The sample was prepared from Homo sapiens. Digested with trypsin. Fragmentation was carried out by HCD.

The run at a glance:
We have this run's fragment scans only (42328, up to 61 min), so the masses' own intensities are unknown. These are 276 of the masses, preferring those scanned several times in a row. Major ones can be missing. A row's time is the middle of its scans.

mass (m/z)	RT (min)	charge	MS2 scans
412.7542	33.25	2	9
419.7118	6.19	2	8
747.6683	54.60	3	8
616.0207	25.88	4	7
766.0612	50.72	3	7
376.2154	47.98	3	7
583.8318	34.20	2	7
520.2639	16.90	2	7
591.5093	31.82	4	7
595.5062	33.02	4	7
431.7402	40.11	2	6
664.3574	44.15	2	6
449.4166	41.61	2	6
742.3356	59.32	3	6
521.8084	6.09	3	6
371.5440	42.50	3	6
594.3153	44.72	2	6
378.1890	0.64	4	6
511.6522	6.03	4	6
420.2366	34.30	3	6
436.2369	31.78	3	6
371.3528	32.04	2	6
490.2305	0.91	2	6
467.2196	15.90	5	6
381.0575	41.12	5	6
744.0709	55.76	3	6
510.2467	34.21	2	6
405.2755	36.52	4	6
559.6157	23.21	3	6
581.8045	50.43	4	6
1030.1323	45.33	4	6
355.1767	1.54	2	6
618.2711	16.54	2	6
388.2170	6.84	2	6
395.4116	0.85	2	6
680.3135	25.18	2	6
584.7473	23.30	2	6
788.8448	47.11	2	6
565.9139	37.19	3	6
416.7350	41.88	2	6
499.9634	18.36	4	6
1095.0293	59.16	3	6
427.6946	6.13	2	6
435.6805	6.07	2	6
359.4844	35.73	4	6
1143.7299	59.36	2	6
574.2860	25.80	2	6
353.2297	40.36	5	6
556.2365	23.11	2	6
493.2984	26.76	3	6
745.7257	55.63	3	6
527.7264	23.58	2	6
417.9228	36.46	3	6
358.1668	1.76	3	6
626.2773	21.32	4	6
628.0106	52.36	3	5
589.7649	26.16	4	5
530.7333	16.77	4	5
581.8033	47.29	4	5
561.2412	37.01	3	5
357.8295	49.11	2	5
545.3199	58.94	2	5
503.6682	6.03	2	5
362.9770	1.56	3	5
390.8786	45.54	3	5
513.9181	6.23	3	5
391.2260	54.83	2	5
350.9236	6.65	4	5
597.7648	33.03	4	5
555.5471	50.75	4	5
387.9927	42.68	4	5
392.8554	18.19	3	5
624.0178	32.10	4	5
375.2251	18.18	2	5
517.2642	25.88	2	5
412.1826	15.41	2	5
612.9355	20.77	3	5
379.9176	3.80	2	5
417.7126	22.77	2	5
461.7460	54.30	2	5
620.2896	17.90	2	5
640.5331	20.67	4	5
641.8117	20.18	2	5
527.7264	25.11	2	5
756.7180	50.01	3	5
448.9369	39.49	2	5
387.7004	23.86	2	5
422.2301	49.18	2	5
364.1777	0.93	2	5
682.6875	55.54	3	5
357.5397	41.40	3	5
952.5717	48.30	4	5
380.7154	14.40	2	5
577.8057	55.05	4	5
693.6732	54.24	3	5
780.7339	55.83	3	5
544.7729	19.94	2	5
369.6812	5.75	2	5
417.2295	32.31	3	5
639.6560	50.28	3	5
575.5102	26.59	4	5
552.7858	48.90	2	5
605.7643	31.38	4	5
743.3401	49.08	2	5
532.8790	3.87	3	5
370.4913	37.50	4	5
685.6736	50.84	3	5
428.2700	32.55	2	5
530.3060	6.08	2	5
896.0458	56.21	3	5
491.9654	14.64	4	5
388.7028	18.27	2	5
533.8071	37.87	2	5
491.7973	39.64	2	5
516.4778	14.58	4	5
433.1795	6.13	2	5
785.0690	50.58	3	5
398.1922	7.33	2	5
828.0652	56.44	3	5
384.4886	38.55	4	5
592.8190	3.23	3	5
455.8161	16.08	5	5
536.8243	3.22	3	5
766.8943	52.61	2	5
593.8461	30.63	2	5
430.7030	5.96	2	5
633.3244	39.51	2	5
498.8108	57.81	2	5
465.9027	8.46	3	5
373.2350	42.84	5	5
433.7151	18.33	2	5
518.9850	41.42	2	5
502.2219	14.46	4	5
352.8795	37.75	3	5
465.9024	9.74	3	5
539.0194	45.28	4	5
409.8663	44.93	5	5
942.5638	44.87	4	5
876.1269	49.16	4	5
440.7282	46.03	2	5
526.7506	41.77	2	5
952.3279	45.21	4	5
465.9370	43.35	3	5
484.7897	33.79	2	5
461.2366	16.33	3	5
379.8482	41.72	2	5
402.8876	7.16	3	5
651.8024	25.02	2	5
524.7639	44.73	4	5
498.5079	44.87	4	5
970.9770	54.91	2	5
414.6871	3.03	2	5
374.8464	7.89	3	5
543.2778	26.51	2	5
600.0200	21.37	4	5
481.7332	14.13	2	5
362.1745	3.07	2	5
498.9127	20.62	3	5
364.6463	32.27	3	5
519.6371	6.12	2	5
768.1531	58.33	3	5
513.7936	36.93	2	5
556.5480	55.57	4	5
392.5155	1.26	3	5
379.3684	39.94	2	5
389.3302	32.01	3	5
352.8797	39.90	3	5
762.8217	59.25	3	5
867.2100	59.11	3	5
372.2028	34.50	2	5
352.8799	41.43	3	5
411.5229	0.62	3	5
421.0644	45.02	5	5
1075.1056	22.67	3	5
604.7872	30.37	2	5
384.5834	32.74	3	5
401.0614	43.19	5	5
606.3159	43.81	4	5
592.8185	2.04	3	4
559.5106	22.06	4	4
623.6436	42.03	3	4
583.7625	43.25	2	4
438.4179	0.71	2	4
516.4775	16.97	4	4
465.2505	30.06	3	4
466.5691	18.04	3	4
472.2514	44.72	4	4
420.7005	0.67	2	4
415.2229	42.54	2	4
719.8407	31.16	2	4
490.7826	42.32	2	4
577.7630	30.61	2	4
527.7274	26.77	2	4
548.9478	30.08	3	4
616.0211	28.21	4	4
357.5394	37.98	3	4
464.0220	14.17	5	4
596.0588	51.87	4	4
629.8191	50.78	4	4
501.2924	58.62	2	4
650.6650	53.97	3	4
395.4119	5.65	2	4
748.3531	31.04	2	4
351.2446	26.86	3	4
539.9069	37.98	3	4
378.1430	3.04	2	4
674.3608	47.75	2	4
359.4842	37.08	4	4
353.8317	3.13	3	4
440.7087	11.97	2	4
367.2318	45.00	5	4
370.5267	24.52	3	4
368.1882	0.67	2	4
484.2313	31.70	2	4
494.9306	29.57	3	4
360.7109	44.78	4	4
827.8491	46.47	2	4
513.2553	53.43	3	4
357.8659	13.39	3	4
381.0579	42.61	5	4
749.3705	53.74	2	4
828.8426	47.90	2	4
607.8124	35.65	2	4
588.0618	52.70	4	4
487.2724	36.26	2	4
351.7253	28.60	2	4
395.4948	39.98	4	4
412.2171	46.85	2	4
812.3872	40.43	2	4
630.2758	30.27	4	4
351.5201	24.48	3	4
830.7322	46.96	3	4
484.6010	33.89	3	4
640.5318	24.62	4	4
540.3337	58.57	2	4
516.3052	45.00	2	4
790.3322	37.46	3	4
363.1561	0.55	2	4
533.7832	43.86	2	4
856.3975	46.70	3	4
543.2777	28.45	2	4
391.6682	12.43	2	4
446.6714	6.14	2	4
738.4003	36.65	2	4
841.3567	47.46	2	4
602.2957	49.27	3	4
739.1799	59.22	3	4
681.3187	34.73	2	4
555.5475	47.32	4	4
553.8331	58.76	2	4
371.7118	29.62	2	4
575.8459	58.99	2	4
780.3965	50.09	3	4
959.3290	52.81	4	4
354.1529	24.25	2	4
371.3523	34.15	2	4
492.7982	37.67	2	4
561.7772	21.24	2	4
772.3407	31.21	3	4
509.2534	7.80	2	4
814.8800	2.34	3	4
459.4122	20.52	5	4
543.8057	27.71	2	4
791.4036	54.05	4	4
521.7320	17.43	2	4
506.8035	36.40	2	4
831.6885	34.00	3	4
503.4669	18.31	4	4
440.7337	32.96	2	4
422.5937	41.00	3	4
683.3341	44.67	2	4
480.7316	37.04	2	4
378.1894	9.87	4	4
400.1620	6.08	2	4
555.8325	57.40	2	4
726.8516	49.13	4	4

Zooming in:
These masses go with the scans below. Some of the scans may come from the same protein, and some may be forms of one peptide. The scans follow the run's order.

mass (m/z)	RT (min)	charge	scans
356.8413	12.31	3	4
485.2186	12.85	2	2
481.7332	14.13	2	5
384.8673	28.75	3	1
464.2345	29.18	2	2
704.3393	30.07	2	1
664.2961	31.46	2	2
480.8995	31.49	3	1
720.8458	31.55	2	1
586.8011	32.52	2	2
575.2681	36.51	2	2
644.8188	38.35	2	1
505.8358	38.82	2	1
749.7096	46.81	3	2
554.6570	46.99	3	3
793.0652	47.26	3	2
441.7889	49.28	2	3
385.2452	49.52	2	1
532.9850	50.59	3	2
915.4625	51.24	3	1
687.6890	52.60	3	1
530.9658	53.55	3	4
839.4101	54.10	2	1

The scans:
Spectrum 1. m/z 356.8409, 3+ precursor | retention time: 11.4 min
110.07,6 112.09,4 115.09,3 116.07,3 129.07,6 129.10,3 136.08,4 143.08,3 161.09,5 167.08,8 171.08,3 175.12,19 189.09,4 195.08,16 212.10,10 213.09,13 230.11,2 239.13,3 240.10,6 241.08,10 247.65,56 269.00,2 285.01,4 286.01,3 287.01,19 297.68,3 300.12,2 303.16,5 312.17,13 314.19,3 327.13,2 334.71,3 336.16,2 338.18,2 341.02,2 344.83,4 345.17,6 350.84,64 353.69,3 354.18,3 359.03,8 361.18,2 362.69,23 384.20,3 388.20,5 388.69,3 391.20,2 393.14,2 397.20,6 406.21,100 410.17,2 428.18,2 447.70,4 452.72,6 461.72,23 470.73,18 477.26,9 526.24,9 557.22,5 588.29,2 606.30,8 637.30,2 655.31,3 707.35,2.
Marked peaks:
y1: 175.12
y3^2: 247.65
y4^2: 312.17
y5^2: 362.69
y6^2: 406.21
y7^2: 470.73
b7^2: 447.70
y2-NH3: 314.19
y3-NH3: 477.26
y3-NH3^2: 239.13
y4-NH3: 606.30
y4-H2O^2: 303.16
y5-NH3: 707.35
y5-H2O^2: 353.69
y5-NH3^2: 354.18
y6-H2O^2: 397.20
y7-H2O^2: 461.72
b2-H2O: 240.10
b2-NH3: 241.08
b3-H2O: 327.13
b4-H2O: 428.18
b5-H2O: 557.22
a2: 230.11
precursor-H2O^3: 350.84
int. ST-CO: 161.09
int. ST-H2O: 171.08
int. ST: 189.09
imm(R-NH3): 112.09
imm(Y): 136.08
Plausible peptides:
- QESTEYRR (confidence 0.99)
Source protein: Vimentin (VIM, P08670)

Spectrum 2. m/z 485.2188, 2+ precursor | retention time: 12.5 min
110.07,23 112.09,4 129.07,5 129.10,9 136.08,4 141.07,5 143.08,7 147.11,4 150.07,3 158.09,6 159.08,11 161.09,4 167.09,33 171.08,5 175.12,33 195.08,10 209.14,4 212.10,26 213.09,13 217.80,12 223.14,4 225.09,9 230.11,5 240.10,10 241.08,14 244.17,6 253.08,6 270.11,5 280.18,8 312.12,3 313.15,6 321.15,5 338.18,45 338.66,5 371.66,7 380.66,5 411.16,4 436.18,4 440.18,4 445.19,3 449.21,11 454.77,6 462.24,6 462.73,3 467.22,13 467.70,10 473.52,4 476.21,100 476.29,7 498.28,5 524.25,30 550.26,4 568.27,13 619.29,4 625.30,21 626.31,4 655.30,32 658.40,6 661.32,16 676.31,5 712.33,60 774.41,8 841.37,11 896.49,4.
Marked peaks:
y1: 175.12
y2: 338.18
y3: 524.25
y4: 625.30
y4^2: 313.15
y5: 712.33
y6: 841.37
y1-NH3: 158.09
y2-NH3: 321.15
b2-H2O: 240.10
b2-NH3: 241.08
a2: 230.11
precursor-H2O^2: 476.21
imm(R-NH3): 112.09
imm(Y): 136.08
Plausible peptides:
- QESTE[Carbamidomethyl]YR (confidence 0.75)
Source protein: Vimentin (VIM, P08670), if the peptide is right

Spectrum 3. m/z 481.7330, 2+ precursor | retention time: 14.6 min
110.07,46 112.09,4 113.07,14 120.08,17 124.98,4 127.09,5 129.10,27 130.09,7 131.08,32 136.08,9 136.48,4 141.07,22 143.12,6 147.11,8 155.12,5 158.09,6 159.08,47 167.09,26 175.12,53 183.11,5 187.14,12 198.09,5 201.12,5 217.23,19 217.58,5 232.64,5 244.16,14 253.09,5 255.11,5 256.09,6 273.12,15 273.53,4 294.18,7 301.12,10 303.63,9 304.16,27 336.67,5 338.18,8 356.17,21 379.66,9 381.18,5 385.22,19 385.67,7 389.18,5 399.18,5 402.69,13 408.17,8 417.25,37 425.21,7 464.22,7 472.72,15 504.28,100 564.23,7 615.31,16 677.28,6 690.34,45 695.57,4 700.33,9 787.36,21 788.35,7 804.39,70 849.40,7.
Marked peaks:
y1: 175.12
y2: 304.16
y3: 417.25
y4: 504.28
y5: 690.34
y6: 804.39
y6^2: 402.69
b2: 159.08
b3: 273.12
b7: 788.35
y1-NH3: 158.09
y5-H2O^2: 336.67
y6-NH3: 787.36
b2-H2O: 141.07
b3-H2O: 255.11
b3-NH3: 256.09
a2: 131.08
precursor-H2O^2: 472.72
int. SL-H2O: 183.11
int. SL: 201.12
int. NE[Carbamidomethyl]: 301.12
imm(R-NH3): 112.09
Plausible peptides:
- GTNE[Carbamidomethyl]SLER (confidence 0.90)
Source protein: Vimentin (VIM, P08670) (or a close relative)

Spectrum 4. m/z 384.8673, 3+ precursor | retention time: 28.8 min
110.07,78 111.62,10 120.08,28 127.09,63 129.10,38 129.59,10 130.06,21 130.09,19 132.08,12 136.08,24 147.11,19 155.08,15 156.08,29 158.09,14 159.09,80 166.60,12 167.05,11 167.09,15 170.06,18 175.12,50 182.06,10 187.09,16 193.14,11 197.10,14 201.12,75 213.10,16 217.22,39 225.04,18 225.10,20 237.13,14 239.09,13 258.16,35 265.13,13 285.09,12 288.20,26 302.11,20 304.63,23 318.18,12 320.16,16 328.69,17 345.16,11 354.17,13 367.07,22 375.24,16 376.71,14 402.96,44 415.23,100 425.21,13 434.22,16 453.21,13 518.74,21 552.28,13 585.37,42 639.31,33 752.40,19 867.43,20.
Marked peaks:
y1: 147.11
y3: 318.18
y4: 415.23
y5: 552.28
y6: 639.31
y6^2: 320.16
y7: 752.40
y7^2: 376.71
y8: 867.43
y8^2: 434.22
y1-H2O: 129.10
y1-NH3: 130.09
y8-H2O^2: 425.21
y9-NH3^2: 518.74
a2: 258.16
int. DISH: 453.21
imm(H): 110.07
imm(W): 159.09
Plausible peptides:
- VWDISHPGNK (confidence 0.99)
Source protein: Transducin-like enhancer protein 4 (TLE4, Q04727) (or a close relative)

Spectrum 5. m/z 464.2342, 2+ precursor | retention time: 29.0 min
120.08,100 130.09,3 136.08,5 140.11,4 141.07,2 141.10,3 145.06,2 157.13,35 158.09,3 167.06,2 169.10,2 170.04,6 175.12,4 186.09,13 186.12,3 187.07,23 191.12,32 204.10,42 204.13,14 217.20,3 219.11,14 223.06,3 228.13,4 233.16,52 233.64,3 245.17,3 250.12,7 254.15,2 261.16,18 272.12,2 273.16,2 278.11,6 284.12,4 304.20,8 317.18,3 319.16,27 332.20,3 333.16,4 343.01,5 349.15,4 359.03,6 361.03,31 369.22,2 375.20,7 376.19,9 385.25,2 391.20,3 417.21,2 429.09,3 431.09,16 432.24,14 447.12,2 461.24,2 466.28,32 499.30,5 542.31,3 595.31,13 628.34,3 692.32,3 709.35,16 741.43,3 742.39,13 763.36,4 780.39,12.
Marked peaks:
y1: 204.13
y2: 319.16
y3: 432.24
y4: 595.31
y5: 709.35
y6: 780.39
b2: 219.11
b3: 333.16
y1-H2O: 186.12
y5-NH3: 692.32
y6-NH3: 763.36
a2: 191.12
int. ANY: 349.15
int. NYI: 391.20
imm(F): 120.08
imm(Y): 136.08
Plausible peptides:
- FANYIDK[Carbamidomethyl] (confidence 0.70)
- FANYID[Carbamidomethyl]K (confidence 0.05)
Source protein: Vimentin (VIM, P08670), if the peptide is right

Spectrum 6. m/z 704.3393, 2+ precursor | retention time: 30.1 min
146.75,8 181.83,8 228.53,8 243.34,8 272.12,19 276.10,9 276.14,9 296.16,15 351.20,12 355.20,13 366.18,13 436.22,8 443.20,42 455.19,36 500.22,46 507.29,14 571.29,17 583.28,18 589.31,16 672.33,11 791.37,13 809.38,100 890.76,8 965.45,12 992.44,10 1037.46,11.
Marked peaks:
y4: 455.19
y5: 583.28
y7: 809.38
y9: 965.45
b3: 296.16
b4: 443.20
b5: 500.22
y7-H2O: 791.37
b5-CH4SO: 436.22
int. AM[Oxidation]G: 276.10
int. PEK: 355.20
Plausible peptides:
- [Gln->pyro-Glu]-QLAM[Oxidation]GVPEKPHSD (confidence 0.99)
Source protein: Insulin-induced gene 1 protein (INSIG1, O15503)

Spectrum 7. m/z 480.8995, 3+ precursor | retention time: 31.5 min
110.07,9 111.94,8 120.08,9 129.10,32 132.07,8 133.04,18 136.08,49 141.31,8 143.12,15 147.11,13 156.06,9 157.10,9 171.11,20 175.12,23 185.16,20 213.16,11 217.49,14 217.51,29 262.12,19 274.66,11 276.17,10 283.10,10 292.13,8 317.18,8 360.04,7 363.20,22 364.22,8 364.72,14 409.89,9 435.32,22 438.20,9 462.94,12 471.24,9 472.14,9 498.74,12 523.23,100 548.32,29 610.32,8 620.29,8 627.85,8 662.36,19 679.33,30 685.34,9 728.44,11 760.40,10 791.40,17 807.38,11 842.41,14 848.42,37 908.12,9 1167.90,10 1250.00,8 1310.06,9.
Marked peaks:
y1: 175.12
y2: 276.17
y3: 363.20
y4: 523.23
y4^2: 262.12
y6: 679.33
y8: 807.38
b2: 213.16
b4: 471.24
a2: 185.16
int. YGA: 292.13
imm(C(cam)): 133.04
imm(Y): 136.08
Plausible peptides:
- VLEEYGAGVC[Carbamidomethyl]STR (confidence 0.99)
Source protein: Serine palmitoyltransferase 2 (SPTLC2, O15270)

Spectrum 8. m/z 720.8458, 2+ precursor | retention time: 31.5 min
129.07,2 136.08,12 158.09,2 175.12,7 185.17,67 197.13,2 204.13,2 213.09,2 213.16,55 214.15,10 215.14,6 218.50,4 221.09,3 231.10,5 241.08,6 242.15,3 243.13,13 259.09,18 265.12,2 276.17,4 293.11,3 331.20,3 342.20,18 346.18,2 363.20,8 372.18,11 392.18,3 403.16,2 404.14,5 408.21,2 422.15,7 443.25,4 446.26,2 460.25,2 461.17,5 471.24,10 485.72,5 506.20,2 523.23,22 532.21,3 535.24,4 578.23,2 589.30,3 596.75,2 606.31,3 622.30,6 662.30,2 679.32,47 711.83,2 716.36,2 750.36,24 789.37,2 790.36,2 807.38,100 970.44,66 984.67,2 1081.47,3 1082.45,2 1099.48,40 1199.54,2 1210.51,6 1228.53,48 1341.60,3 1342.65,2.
The same neutral mass as scan 7, in a different charge state and at about the same time. Recurring here: scan 7's b2, b4, y1, y2, y3, y4, y6 and y8.
Marked peaks:
y1: 175.12
y2: 276.17
y3: 363.20
y4: 523.23
y5: 622.30
y6: 679.32
y7: 750.36
y8: 807.38
y9: 970.44
y9^2: 485.72
y10: 1099.48
y11: 1228.53
y12: 1341.60
b2: 213.16
b3: 342.20
b4: 471.24
y1-NH3: 158.09
y3-NH3: 346.18
y4-NH3: 506.20
y8-H2O: 789.37
y8-NH3: 790.36
y10-H2O: 1081.47
y10-NH3: 1082.45
y11-H2O: 1210.51
a2: 185.17
a4: 443.25
int. GA: 129.07
int. LE-CO: 215.14
int. YG: 221.09
int. EE-CO: 231.10
int. EE-H2O: 241.08
int. LE: 243.13
int. EE: 259.09
int. EY-CO: 265.12
int. EY: 293.11
int. LEE: 372.18
int. EEY-H2O: 404.14
int. EEY: 422.15
int. LEEY: 535.24
imm(Y): 136.08
Plausible peptides:
- VLEEYGAGVC[Carbamidomethyl]STR (confidence 0.99)
Source protein: Serine palmitoyltransferase 2 (SPTLC2, O15270)

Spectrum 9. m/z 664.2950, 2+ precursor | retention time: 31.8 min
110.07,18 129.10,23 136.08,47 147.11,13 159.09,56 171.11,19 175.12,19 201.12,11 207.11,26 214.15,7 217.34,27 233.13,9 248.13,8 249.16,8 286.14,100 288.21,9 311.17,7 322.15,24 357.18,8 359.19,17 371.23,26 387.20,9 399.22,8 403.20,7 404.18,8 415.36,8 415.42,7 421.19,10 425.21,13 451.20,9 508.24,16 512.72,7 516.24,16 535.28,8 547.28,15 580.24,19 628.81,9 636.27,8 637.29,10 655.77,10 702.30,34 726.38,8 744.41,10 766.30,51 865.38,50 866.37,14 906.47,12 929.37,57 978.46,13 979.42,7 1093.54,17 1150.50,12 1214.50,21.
Marked peaks:
y1: 175.12
y2: 322.15
y3: 451.20
y4: 580.24
y5: 766.30
y6: 929.37
y9: 1214.50
b2: 171.11
b3: 286.14
b4: 399.22
y3-CH4SO: 387.20
y4-CH4SO: 516.24
y5-CH4SO: 702.30
y7-CH4SO: 978.46
y7-H2O^2: 512.72
y9-CH4SO: 1150.50
a4: 371.23
imm(Y): 136.08
Plausible peptides:
- LGDLYE[Carbamidomethyl]EEM[Oxidation]R (confidence 0.75)
Source protein: Vimentin (VIM, P08670), if the peptide is right

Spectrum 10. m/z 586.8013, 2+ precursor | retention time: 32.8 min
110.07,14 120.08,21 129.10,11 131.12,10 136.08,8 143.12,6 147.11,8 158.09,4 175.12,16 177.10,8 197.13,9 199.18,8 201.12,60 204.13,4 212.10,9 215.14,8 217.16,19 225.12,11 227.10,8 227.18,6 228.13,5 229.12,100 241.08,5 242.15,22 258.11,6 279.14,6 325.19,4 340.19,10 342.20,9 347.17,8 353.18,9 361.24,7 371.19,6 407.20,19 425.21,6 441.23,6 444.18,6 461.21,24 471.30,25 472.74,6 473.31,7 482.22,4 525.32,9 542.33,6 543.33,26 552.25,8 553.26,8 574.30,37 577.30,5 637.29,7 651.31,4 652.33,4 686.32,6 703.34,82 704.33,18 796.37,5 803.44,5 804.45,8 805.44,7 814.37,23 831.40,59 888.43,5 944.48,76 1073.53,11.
Marked peaks:
y1: 175.12
y2: 347.17
y3: 461.21
y4: 574.30
y5: 703.34
y6: 831.40
y7: 944.48
y7^2: 472.74
y8: 1073.53
b2: 229.12
b3: 342.20
y1-NH3: 158.09
y3-NH3: 444.18
y4-NH3^2: 279.14
y5-NH3: 686.32
y6-NH3: 814.37
y6-H2O^2: 407.20
a2: 201.12
int. LN: 228.13
int. LQ: 242.15
int. QE: 258.11
int. ELQ-H2O: 353.18
int. ELQ: 371.19
Plausible peptides:
- VELQELND[Carbamidomethyl]R (confidence 0.90)
Source protein: Vimentin (VIM, P08670) (or a close relative)

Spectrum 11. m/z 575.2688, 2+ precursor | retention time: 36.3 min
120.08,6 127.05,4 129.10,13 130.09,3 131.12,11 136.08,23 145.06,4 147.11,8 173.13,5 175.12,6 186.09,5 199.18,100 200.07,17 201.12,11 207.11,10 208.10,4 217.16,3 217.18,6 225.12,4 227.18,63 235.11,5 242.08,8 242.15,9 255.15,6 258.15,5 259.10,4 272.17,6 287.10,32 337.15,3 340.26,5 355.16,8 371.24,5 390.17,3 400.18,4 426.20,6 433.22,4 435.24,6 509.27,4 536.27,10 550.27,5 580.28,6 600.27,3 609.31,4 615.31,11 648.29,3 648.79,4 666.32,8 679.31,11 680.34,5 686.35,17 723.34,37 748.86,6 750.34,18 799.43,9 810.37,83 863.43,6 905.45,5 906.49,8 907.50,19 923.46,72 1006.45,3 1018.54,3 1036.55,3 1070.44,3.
Marked peaks:
y1: 175.12
y3: 435.24
y4: 550.27
y5: 679.31
y6: 750.34
y7: 863.43
b2: 287.10
b3: 400.18
b5: 600.27
y3-CH4SO: 371.24
y5-CH4SO: 615.31
y6-CH4SO: 686.35
y7-CH4SO: 799.43
a1: 145.06
a2: 259.10
Plausible peptides:
- [Carbamidomethyl]-DNLAEDIM[Oxidation]R (confidence 0.60)
- D[Carbamidomethyl]NLAEDIM[Oxidation]R (confidence 0.10)
Source protein: Vimentin (VIM, P08670), if the peptide is right

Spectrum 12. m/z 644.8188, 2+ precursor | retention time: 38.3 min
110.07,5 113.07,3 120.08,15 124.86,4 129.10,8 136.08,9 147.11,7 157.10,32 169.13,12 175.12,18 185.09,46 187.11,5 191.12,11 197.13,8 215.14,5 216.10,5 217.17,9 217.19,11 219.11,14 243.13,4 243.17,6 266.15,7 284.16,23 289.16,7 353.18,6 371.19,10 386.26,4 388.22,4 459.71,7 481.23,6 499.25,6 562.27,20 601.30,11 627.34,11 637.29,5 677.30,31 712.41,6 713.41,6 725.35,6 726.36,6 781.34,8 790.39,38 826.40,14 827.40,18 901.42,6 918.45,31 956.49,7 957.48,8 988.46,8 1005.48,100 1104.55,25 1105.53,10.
Marked peaks:
y1: 175.12
y2: 289.16
y4: 562.27
y5: 677.30
y6: 790.39
y7: 918.45
y8: 1005.48
y9: 1104.55
y10^2: 601.30
b2: 185.09
b3: 284.16
b4: 371.19
b5: 499.25
y7-NH3: 901.42
y8-NH3: 988.46
b3-H2O: 266.15
b4-H2O: 353.18
a2: 157.10
int. PV-CO: 169.13
int. VS: 187.11
int. PV: 197.13
int. SQ: 216.10
Plausible peptides:
- SPVSQLDC[Carbamidomethyl]LNR (confidence 0.99)
Source protein: Transducin-like enhancer protein 4 (TLE4, Q04727) (or a close relative)

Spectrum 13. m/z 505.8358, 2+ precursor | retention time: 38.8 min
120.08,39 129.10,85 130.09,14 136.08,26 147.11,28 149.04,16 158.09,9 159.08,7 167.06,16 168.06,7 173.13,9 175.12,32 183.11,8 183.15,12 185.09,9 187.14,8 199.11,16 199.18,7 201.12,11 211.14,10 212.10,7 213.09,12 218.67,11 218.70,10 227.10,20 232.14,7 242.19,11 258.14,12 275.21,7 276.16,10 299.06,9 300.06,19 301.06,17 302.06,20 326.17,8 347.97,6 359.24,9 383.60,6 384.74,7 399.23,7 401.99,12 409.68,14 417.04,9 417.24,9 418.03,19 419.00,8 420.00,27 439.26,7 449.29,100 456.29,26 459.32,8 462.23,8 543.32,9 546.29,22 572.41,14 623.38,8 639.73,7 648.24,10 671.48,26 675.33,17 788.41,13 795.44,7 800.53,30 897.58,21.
Marked peaks:
y1: 147.11
y2: 275.21
y4: 459.32
y5: 572.41
y6: 671.48
y7: 800.53
y8: 897.58
y8^2: 449.29
b2: 211.14
b4: 439.26
b6: 623.38
y1-H2O: 129.10
y1-NH3: 130.09
a2: 183.15
int. PEV: 326.17
Plausible peptides:
- LPEVIALKK (confidence 0.99)
Source protein: Serine palmitoyltransferase 2 (SPTLC2, O15270)

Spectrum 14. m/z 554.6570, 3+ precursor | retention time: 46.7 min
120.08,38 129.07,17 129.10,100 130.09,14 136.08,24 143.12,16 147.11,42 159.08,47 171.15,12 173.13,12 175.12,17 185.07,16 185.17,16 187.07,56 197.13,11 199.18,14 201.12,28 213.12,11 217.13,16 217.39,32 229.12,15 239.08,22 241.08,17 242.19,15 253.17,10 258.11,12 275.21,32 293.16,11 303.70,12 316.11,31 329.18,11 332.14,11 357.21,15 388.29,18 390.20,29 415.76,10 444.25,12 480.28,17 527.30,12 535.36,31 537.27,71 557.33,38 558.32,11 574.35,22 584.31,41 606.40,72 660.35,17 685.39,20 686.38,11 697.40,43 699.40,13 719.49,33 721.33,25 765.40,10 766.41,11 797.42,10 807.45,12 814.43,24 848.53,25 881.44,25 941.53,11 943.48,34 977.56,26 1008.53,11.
Marked peaks:
y1: 147.11
y2: 275.21
y3: 388.29
y4: 535.36
y5: 606.40
y5^2: 303.70
y6: 719.49
y7: 848.53
y8: 977.56
b3: 357.21
b4: 444.25
b5: 557.33
b6: 685.39
b7: 814.43
b8: 943.48
y1-H2O: 129.10
y1-NH3: 130.09
y7-H2O^2: 415.76
y8-H2O^2: 480.28
b7-NH3: 797.42
int. SLQ: 329.18
imm(F): 120.08
Plausible peptides:
- KVESLQEEIAFLKK (confidence 0.99)
Source protein: Vimentin (VIM, P08670)

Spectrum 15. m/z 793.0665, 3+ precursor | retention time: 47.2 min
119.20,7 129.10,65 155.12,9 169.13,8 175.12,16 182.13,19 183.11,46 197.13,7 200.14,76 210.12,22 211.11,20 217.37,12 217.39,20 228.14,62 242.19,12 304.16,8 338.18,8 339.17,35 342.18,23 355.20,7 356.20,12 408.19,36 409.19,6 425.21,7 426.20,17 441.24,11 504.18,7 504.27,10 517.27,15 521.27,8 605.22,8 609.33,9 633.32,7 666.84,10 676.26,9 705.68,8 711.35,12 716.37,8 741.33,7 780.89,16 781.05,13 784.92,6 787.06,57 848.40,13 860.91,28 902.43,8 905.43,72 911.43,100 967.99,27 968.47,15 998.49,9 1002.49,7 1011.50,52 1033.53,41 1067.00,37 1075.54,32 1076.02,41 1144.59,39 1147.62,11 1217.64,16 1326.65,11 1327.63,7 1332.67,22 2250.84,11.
Compared with scan 3, this peptide measures about 1414.73 Da heavier. Recurring here: scan 3's y1, y2 and y4.
Marked peaks:
y1: 175.12
y2: 304.16
y4: 504.27
y5: 633.32
y7: 848.40
y8: 905.43
y9: 1033.53
y9^2: 517.27
y11: 1217.64
y11^2: 609.33
y12: 1332.67
y12^2: 666.84
y13^2: 716.37
y14^2: 780.89
y15^2: 860.91
y16^2: 911.43
y17^2: 967.99
y18^2: 1011.50
y19^2: 1075.54
b2: 228.14
b3: 356.20
y16-H2O^2: 902.43
y18-H2O^2: 1002.49
y19-NH3^2: 1067.00
b2-H2O: 210.12
b2-NH3: 211.11
b3-H2O: 338.18
b3-NH3: 339.17
b4-H2O: 425.21
b4-NH3: 426.20
b12-H2O: 1326.65
b12-NH3: 1327.63
a2: 200.14
precursor-H2O^3: 787.06
int. LK: 242.19
int. C[Carbamidomethyl]EVD: 504.18
Plausible peptides:
- QVQSLTC[Carbamidomethyl]EVDALKGTNESLER (confidence 0.99)
Source protein: Vimentin (VIM, P08670)

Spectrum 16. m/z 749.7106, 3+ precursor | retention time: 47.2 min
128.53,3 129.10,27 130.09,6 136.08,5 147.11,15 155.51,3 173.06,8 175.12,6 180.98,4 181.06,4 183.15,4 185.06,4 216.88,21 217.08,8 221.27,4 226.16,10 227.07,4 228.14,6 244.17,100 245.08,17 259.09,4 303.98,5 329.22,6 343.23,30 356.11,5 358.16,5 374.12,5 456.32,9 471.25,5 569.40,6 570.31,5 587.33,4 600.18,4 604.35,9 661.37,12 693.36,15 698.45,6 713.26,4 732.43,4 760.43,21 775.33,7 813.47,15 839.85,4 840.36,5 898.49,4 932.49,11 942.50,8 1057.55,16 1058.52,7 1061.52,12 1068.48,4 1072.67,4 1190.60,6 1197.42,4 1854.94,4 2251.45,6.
Marked peaks:
y1: 147.11
y2: 244.17
y3: 343.23
y4: 456.32
y5: 569.40
y6: 698.45
y7: 813.47
y8: 942.50
y9: 1057.55
b3: 329.22
b5: 604.35
b6: 661.37
b7: 760.43
b9: 932.49
b10: 1061.52
b14^2: 775.33
b15^2: 839.85
y1-H2O: 129.10
y1-NH3: 130.09
y2-H2O: 226.16
int. GD: 173.06
int. DE-CO: 217.08
int. DE-H2O: 227.07
int. DE: 245.08
int. EE: 259.09
int. DEE-H2O: 356.11
int. DEI: 358.16
int. DEE: 374.12
int. DEII: 471.25
Plausible peptides:
- KVTFQGVGDEEDEDEIIVPK (confidence 0.99)
Source protein: CD2 antigen cytoplasmic tail-binding protein 2 (CD2BP2, O95400)

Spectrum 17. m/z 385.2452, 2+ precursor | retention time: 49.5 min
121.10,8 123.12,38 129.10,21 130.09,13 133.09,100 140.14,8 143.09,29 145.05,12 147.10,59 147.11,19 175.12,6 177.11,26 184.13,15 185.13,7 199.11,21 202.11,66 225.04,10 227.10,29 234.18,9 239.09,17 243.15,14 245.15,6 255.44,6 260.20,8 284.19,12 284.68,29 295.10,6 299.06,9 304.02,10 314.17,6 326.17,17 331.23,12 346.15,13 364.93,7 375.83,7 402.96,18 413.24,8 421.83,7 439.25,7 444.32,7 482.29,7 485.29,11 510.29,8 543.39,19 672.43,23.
Marked peaks:
y1: 147.11
y2: 260.20
y3: 331.23
y4: 444.32
y5: 543.39
y6: 672.43
b2: 227.10
b3: 326.17
b4: 439.25
b5: 510.29
y1-H2O: 129.10
y1-NH3: 130.09
a2: 199.11
int. EVIA: 413.24
Plausible peptides:
- PEVIALK (confidence 0.99)
Source protein: Serine palmitoyltransferase 2 (SPTLC2, O15270)

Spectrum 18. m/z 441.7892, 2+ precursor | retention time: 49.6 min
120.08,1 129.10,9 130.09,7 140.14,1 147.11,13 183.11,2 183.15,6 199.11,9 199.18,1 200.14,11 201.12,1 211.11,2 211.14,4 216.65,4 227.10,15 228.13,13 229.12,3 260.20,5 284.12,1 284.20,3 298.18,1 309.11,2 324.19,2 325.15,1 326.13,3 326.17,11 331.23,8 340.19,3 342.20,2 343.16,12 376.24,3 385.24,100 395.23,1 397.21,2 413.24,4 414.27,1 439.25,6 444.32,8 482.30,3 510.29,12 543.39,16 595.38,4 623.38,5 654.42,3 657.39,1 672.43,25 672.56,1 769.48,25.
Against scan 17, the neutral mass is about 113.09 Da heavier. Shared peaks include that scan's y1, y2, y3, y4, y5 and y6. Shifted by that mass: scan 17's b2 to 340.19 (b3 here), b3 to 439.25 (b4 here), b5 to 623.38 (b6 here).
Marked peaks:
y1: 147.11
y2: 260.20
y3: 331.23
y4: 444.32
y5: 543.39
y6: 672.43
y7: 769.48
y7^2: 385.24
b2: 211.14
b3: 340.19
b4: 439.25
b6: 623.38
y1-H2O: 129.10
y1-NH3: 130.09
y6-H2O: 654.42
y7-H2O^2: 376.24
a2: 183.15
a6: 595.38
int. PE-CO: 199.11
int. EV-CO: 201.12
int. EV-H2O: 211.11
int. PE: 227.10
int. EV: 229.12
int. VIA: 284.20
int. EVI-H2O: 324.19
int. PEV: 326.17
int. EVI: 342.20
int. EVIA: 413.24
int. PEVIA: 510.29
Plausible peptides:
- LPEVIALK (confidence 0.99)
Source protein: Serine palmitoyltransferase 2 (SPTLC2, O15270)

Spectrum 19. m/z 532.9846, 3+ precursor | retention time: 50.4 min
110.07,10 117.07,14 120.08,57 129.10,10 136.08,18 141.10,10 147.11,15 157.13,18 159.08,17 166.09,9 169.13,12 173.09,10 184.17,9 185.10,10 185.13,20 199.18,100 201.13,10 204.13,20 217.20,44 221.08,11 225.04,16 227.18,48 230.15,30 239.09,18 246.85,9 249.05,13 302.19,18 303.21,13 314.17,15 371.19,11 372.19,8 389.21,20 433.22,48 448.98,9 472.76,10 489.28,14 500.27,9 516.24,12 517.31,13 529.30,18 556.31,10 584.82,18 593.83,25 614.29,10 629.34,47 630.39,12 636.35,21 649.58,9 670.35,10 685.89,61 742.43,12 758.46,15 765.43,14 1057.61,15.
Marked peaks:
y1: 147.11
y2: 204.13
y4: 389.21
y5: 517.31
y6: 630.39
y7: 758.46
y8^2: 472.76
y9: 1057.61
y9^2: 529.30
y10^2: 593.83
y11^2: 629.34
y12^2: 685.89
y13^2: 742.43
b2: 227.18
y1-H2O: 129.10
y4-NH3: 372.19
y10-H2O^2: 584.82
a2: 199.18
int. LA-CO: 157.13
int. LA: 185.13
int. LAE: 314.17
int. E[Carbamidomethyl]QLK: 556.31
Plausible peptides:
- ILLAELE[Carbamidomethyl]QLKGQGK (confidence 0.90)
Source protein: Vimentin (VIM, P08670)

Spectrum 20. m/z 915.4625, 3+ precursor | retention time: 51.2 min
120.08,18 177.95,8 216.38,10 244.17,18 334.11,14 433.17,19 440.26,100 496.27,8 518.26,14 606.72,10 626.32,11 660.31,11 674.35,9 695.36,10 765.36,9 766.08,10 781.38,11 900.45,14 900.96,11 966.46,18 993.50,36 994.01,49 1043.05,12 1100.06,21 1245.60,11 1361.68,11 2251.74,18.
Marked peaks:
y4: 440.26
y6: 626.32
y10: 966.46
y13: 1245.60
y19^2: 900.45
y21^2: 993.50
y22^2: 1043.05
y23^2: 1100.06
b4: 433.17
b6: 660.31
b21-NH3^2: 994.01
int. GEM[Oxidation]: 334.11
Plausible peptides:
- VGEM[Oxidation]INVSVSGPSLLAAHGAPDADPAPR (confidence 0.90)
Source protein: Insulin-induced gene 1 protein (INSIG1, O15503)

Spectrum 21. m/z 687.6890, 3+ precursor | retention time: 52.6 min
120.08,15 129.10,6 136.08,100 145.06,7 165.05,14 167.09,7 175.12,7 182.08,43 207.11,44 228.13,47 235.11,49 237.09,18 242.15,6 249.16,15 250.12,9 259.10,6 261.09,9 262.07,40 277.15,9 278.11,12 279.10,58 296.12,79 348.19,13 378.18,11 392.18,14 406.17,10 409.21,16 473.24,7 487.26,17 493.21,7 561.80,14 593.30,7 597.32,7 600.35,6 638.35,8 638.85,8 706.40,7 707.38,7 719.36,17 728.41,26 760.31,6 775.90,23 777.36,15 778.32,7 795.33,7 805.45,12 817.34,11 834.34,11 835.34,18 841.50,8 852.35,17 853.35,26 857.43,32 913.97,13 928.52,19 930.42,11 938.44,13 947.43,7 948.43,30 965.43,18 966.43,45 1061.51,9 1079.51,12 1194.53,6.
Marked peaks:
y1: 175.12
y5: 487.26
y6: 600.35
y8: 728.41
y9: 841.50
y10: 928.52
y11^2: 561.80
y12^2: 597.32
y14^2: 719.36
y15^2: 775.90
y16^2: 857.43
y17^2: 913.97
b2: 235.11
b3: 348.19
a2: 207.11
int. IGA: 242.15
int. YLD: 392.18
imm(Y): 136.08
Plausible peptides:
- AYLYLDEAH[Carbamidomethyl]SIGALGPTGR (confidence 0.90)
Source protein: Serine palmitoyltransferase 2 (SPTLC2, O15270)

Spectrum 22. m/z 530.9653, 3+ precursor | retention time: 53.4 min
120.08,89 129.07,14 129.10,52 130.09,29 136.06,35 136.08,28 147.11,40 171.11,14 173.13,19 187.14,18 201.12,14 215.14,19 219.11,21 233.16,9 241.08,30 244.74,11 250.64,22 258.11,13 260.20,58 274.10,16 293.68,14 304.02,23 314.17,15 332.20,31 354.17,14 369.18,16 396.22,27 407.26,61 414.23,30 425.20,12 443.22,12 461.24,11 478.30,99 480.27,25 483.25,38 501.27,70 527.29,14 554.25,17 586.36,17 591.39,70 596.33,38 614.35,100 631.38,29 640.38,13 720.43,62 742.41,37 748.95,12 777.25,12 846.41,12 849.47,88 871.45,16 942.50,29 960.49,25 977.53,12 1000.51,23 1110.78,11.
Marked peaks:
y1: 147.11
y2: 260.20
y3: 407.26
y4: 478.30
y5: 591.39
y6: 720.43
y7: 849.47
y8: 977.53
b3: 414.23
b4: 501.27
b5: 614.35
b6: 742.41
b7: 871.45
y1-H2O: 129.10
y1-NH3: 130.09
y8-NH3: 960.49
y8-H2O^2: 480.27
b3-H2O: 396.22
b4-H2O: 483.25
a5: 586.36
int. SL-CO: 173.13
int. SL: 201.12
int. AF: 219.11
int. QE: 258.11
int. EIA: 314.17
int. IAF: 332.20
int. EIAF: 461.24
imm(F): 120.08
Plausible peptides:
- [Carbamidomethyl]-KVESLQEEIAFLK (confidence 0.45)
- KVE[Carbamidomethyl]SLQEEIAFLK (confidence 0.25)
- K[Carbamidomethyl]VESLQEEIAFLK (confidence 0.05)
Source protein: Vimentin (VIM, P08670), if the peptide is right

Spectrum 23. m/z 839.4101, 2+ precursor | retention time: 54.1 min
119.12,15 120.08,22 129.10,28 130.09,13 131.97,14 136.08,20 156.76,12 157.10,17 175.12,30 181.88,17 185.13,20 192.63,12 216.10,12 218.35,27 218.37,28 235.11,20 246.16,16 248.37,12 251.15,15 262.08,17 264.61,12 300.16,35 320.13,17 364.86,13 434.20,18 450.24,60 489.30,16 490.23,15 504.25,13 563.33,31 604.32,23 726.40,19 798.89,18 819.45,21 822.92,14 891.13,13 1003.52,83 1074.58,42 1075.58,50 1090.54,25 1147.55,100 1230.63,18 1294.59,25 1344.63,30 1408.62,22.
Marked peaks:
y1: 175.12
y2: 246.16
y4: 450.24
y5: 563.33
y6: 726.40
y10: 1147.55
y11: 1294.59
y12: 1408.62
b2: 157.10
y12-CH4SO: 1344.63
a2: 129.10
imm(F): 120.08
imm(Y): 136.08
Plausible peptides:
- GVINM[Oxidation]GSYNYLGFAR (confidence 0.99)
Source protein: Serine palmitoyltransferase 2 (SPTLC2, O15270)

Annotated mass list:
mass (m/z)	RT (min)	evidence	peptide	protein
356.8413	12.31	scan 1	QESTEYRR	VIM
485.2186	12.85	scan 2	QESTE[Carbamidomethyl]YR (uncertain)	VIM, if the peptide is right
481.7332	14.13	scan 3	GTNE[Carbamidomethyl]SLER	VIM (or a close relative)
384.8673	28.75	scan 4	VWDISHPGNK	TLE4 (or a close relative)
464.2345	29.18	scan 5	FANYIDK[Carbamidomethyl] (uncertain)	VIM, if the peptide is right
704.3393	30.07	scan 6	[Gln->pyro-Glu]-QLAM[Oxidation]GVPEKPHSD	INSIG1
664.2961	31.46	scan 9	LGDLYE[Carbamidomethyl]EEM[Oxidation]R (uncertain)	VIM, if the peptide is right
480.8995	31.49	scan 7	VLEEYGAGVC[Carbamidomethyl]STR	SPTLC2
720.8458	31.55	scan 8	VLEEYGAGVC[Carbamidomethyl]STR	SPTLC2
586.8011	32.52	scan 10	VELQELND[Carbamidomethyl]R	VIM (or a close relative)
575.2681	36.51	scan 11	[Carbamidomethyl]-DNLAEDIM[Oxidation]R (uncertain)	VIM, if the peptide is right
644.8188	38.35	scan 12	SPVSQLDC[Carbamidomethyl]LNR	TLE4 (or a close relative)
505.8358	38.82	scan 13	LPEVIALKK	SPTLC2
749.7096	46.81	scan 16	KVTFQGVGDEEDEDEIIVPK	CD2BP2
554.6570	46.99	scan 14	KVESLQEEIAFLKK	VIM
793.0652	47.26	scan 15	QVQSLTC[Carbamidomethyl]EVDALKGTNESLER	VIM
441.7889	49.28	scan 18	LPEVIALK	SPTLC2
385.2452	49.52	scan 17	PEVIALK	SPTLC2
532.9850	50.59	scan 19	ILLAELE[Carbamidomethyl]QLKGQGK	VIM
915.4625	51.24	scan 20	VGEM[Oxidation]INVSVSGPSLLAAHGAPDADPAPR	INSIG1
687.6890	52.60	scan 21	AYLYLDEAH[Carbamidomethyl]SIGALGPTGR	SPTLC2
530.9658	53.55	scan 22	[Carbamidomethyl]-KVESLQEEIAFLK (only a guess)	VIM, if the peptide is right
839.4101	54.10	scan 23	GVINM[Oxidation]GSYNYLGFAR	SPTLC2

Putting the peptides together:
- Scans 1, 3, 10, 14, 15 and 19: 6 peptides of Vimentin (VIM, P08670). These scans cover residues 105-113, 130-143, 223-236 and 314-342 of its 466 residues. 2 of the peptides could also come from a close relative. Scans 2, 5, 9, 11 and 22 may belong here too.
- Scans 4 and 12: 2 peptides of Transducin-like enhancer protein 4 (TLE4, Q04727). These scans cover residues 512-532 of its 773 residues. Each could also come from a close relative.
- Scans 6 and 20: 2 peptides of Insulin-induced gene 1 protein (INSIG1, O15503). These scans cover residues 34-61 and 265-277 of its 277 residues.
- Scans 7, 8, 13, 17, 18, 21 and 23: 6 peptides of Serine palmitoyltransferase 2 (SPTLC2, O15270). These scans cover residues 169-183, 195-207, 327-335 and 339-357 of its 562 residues.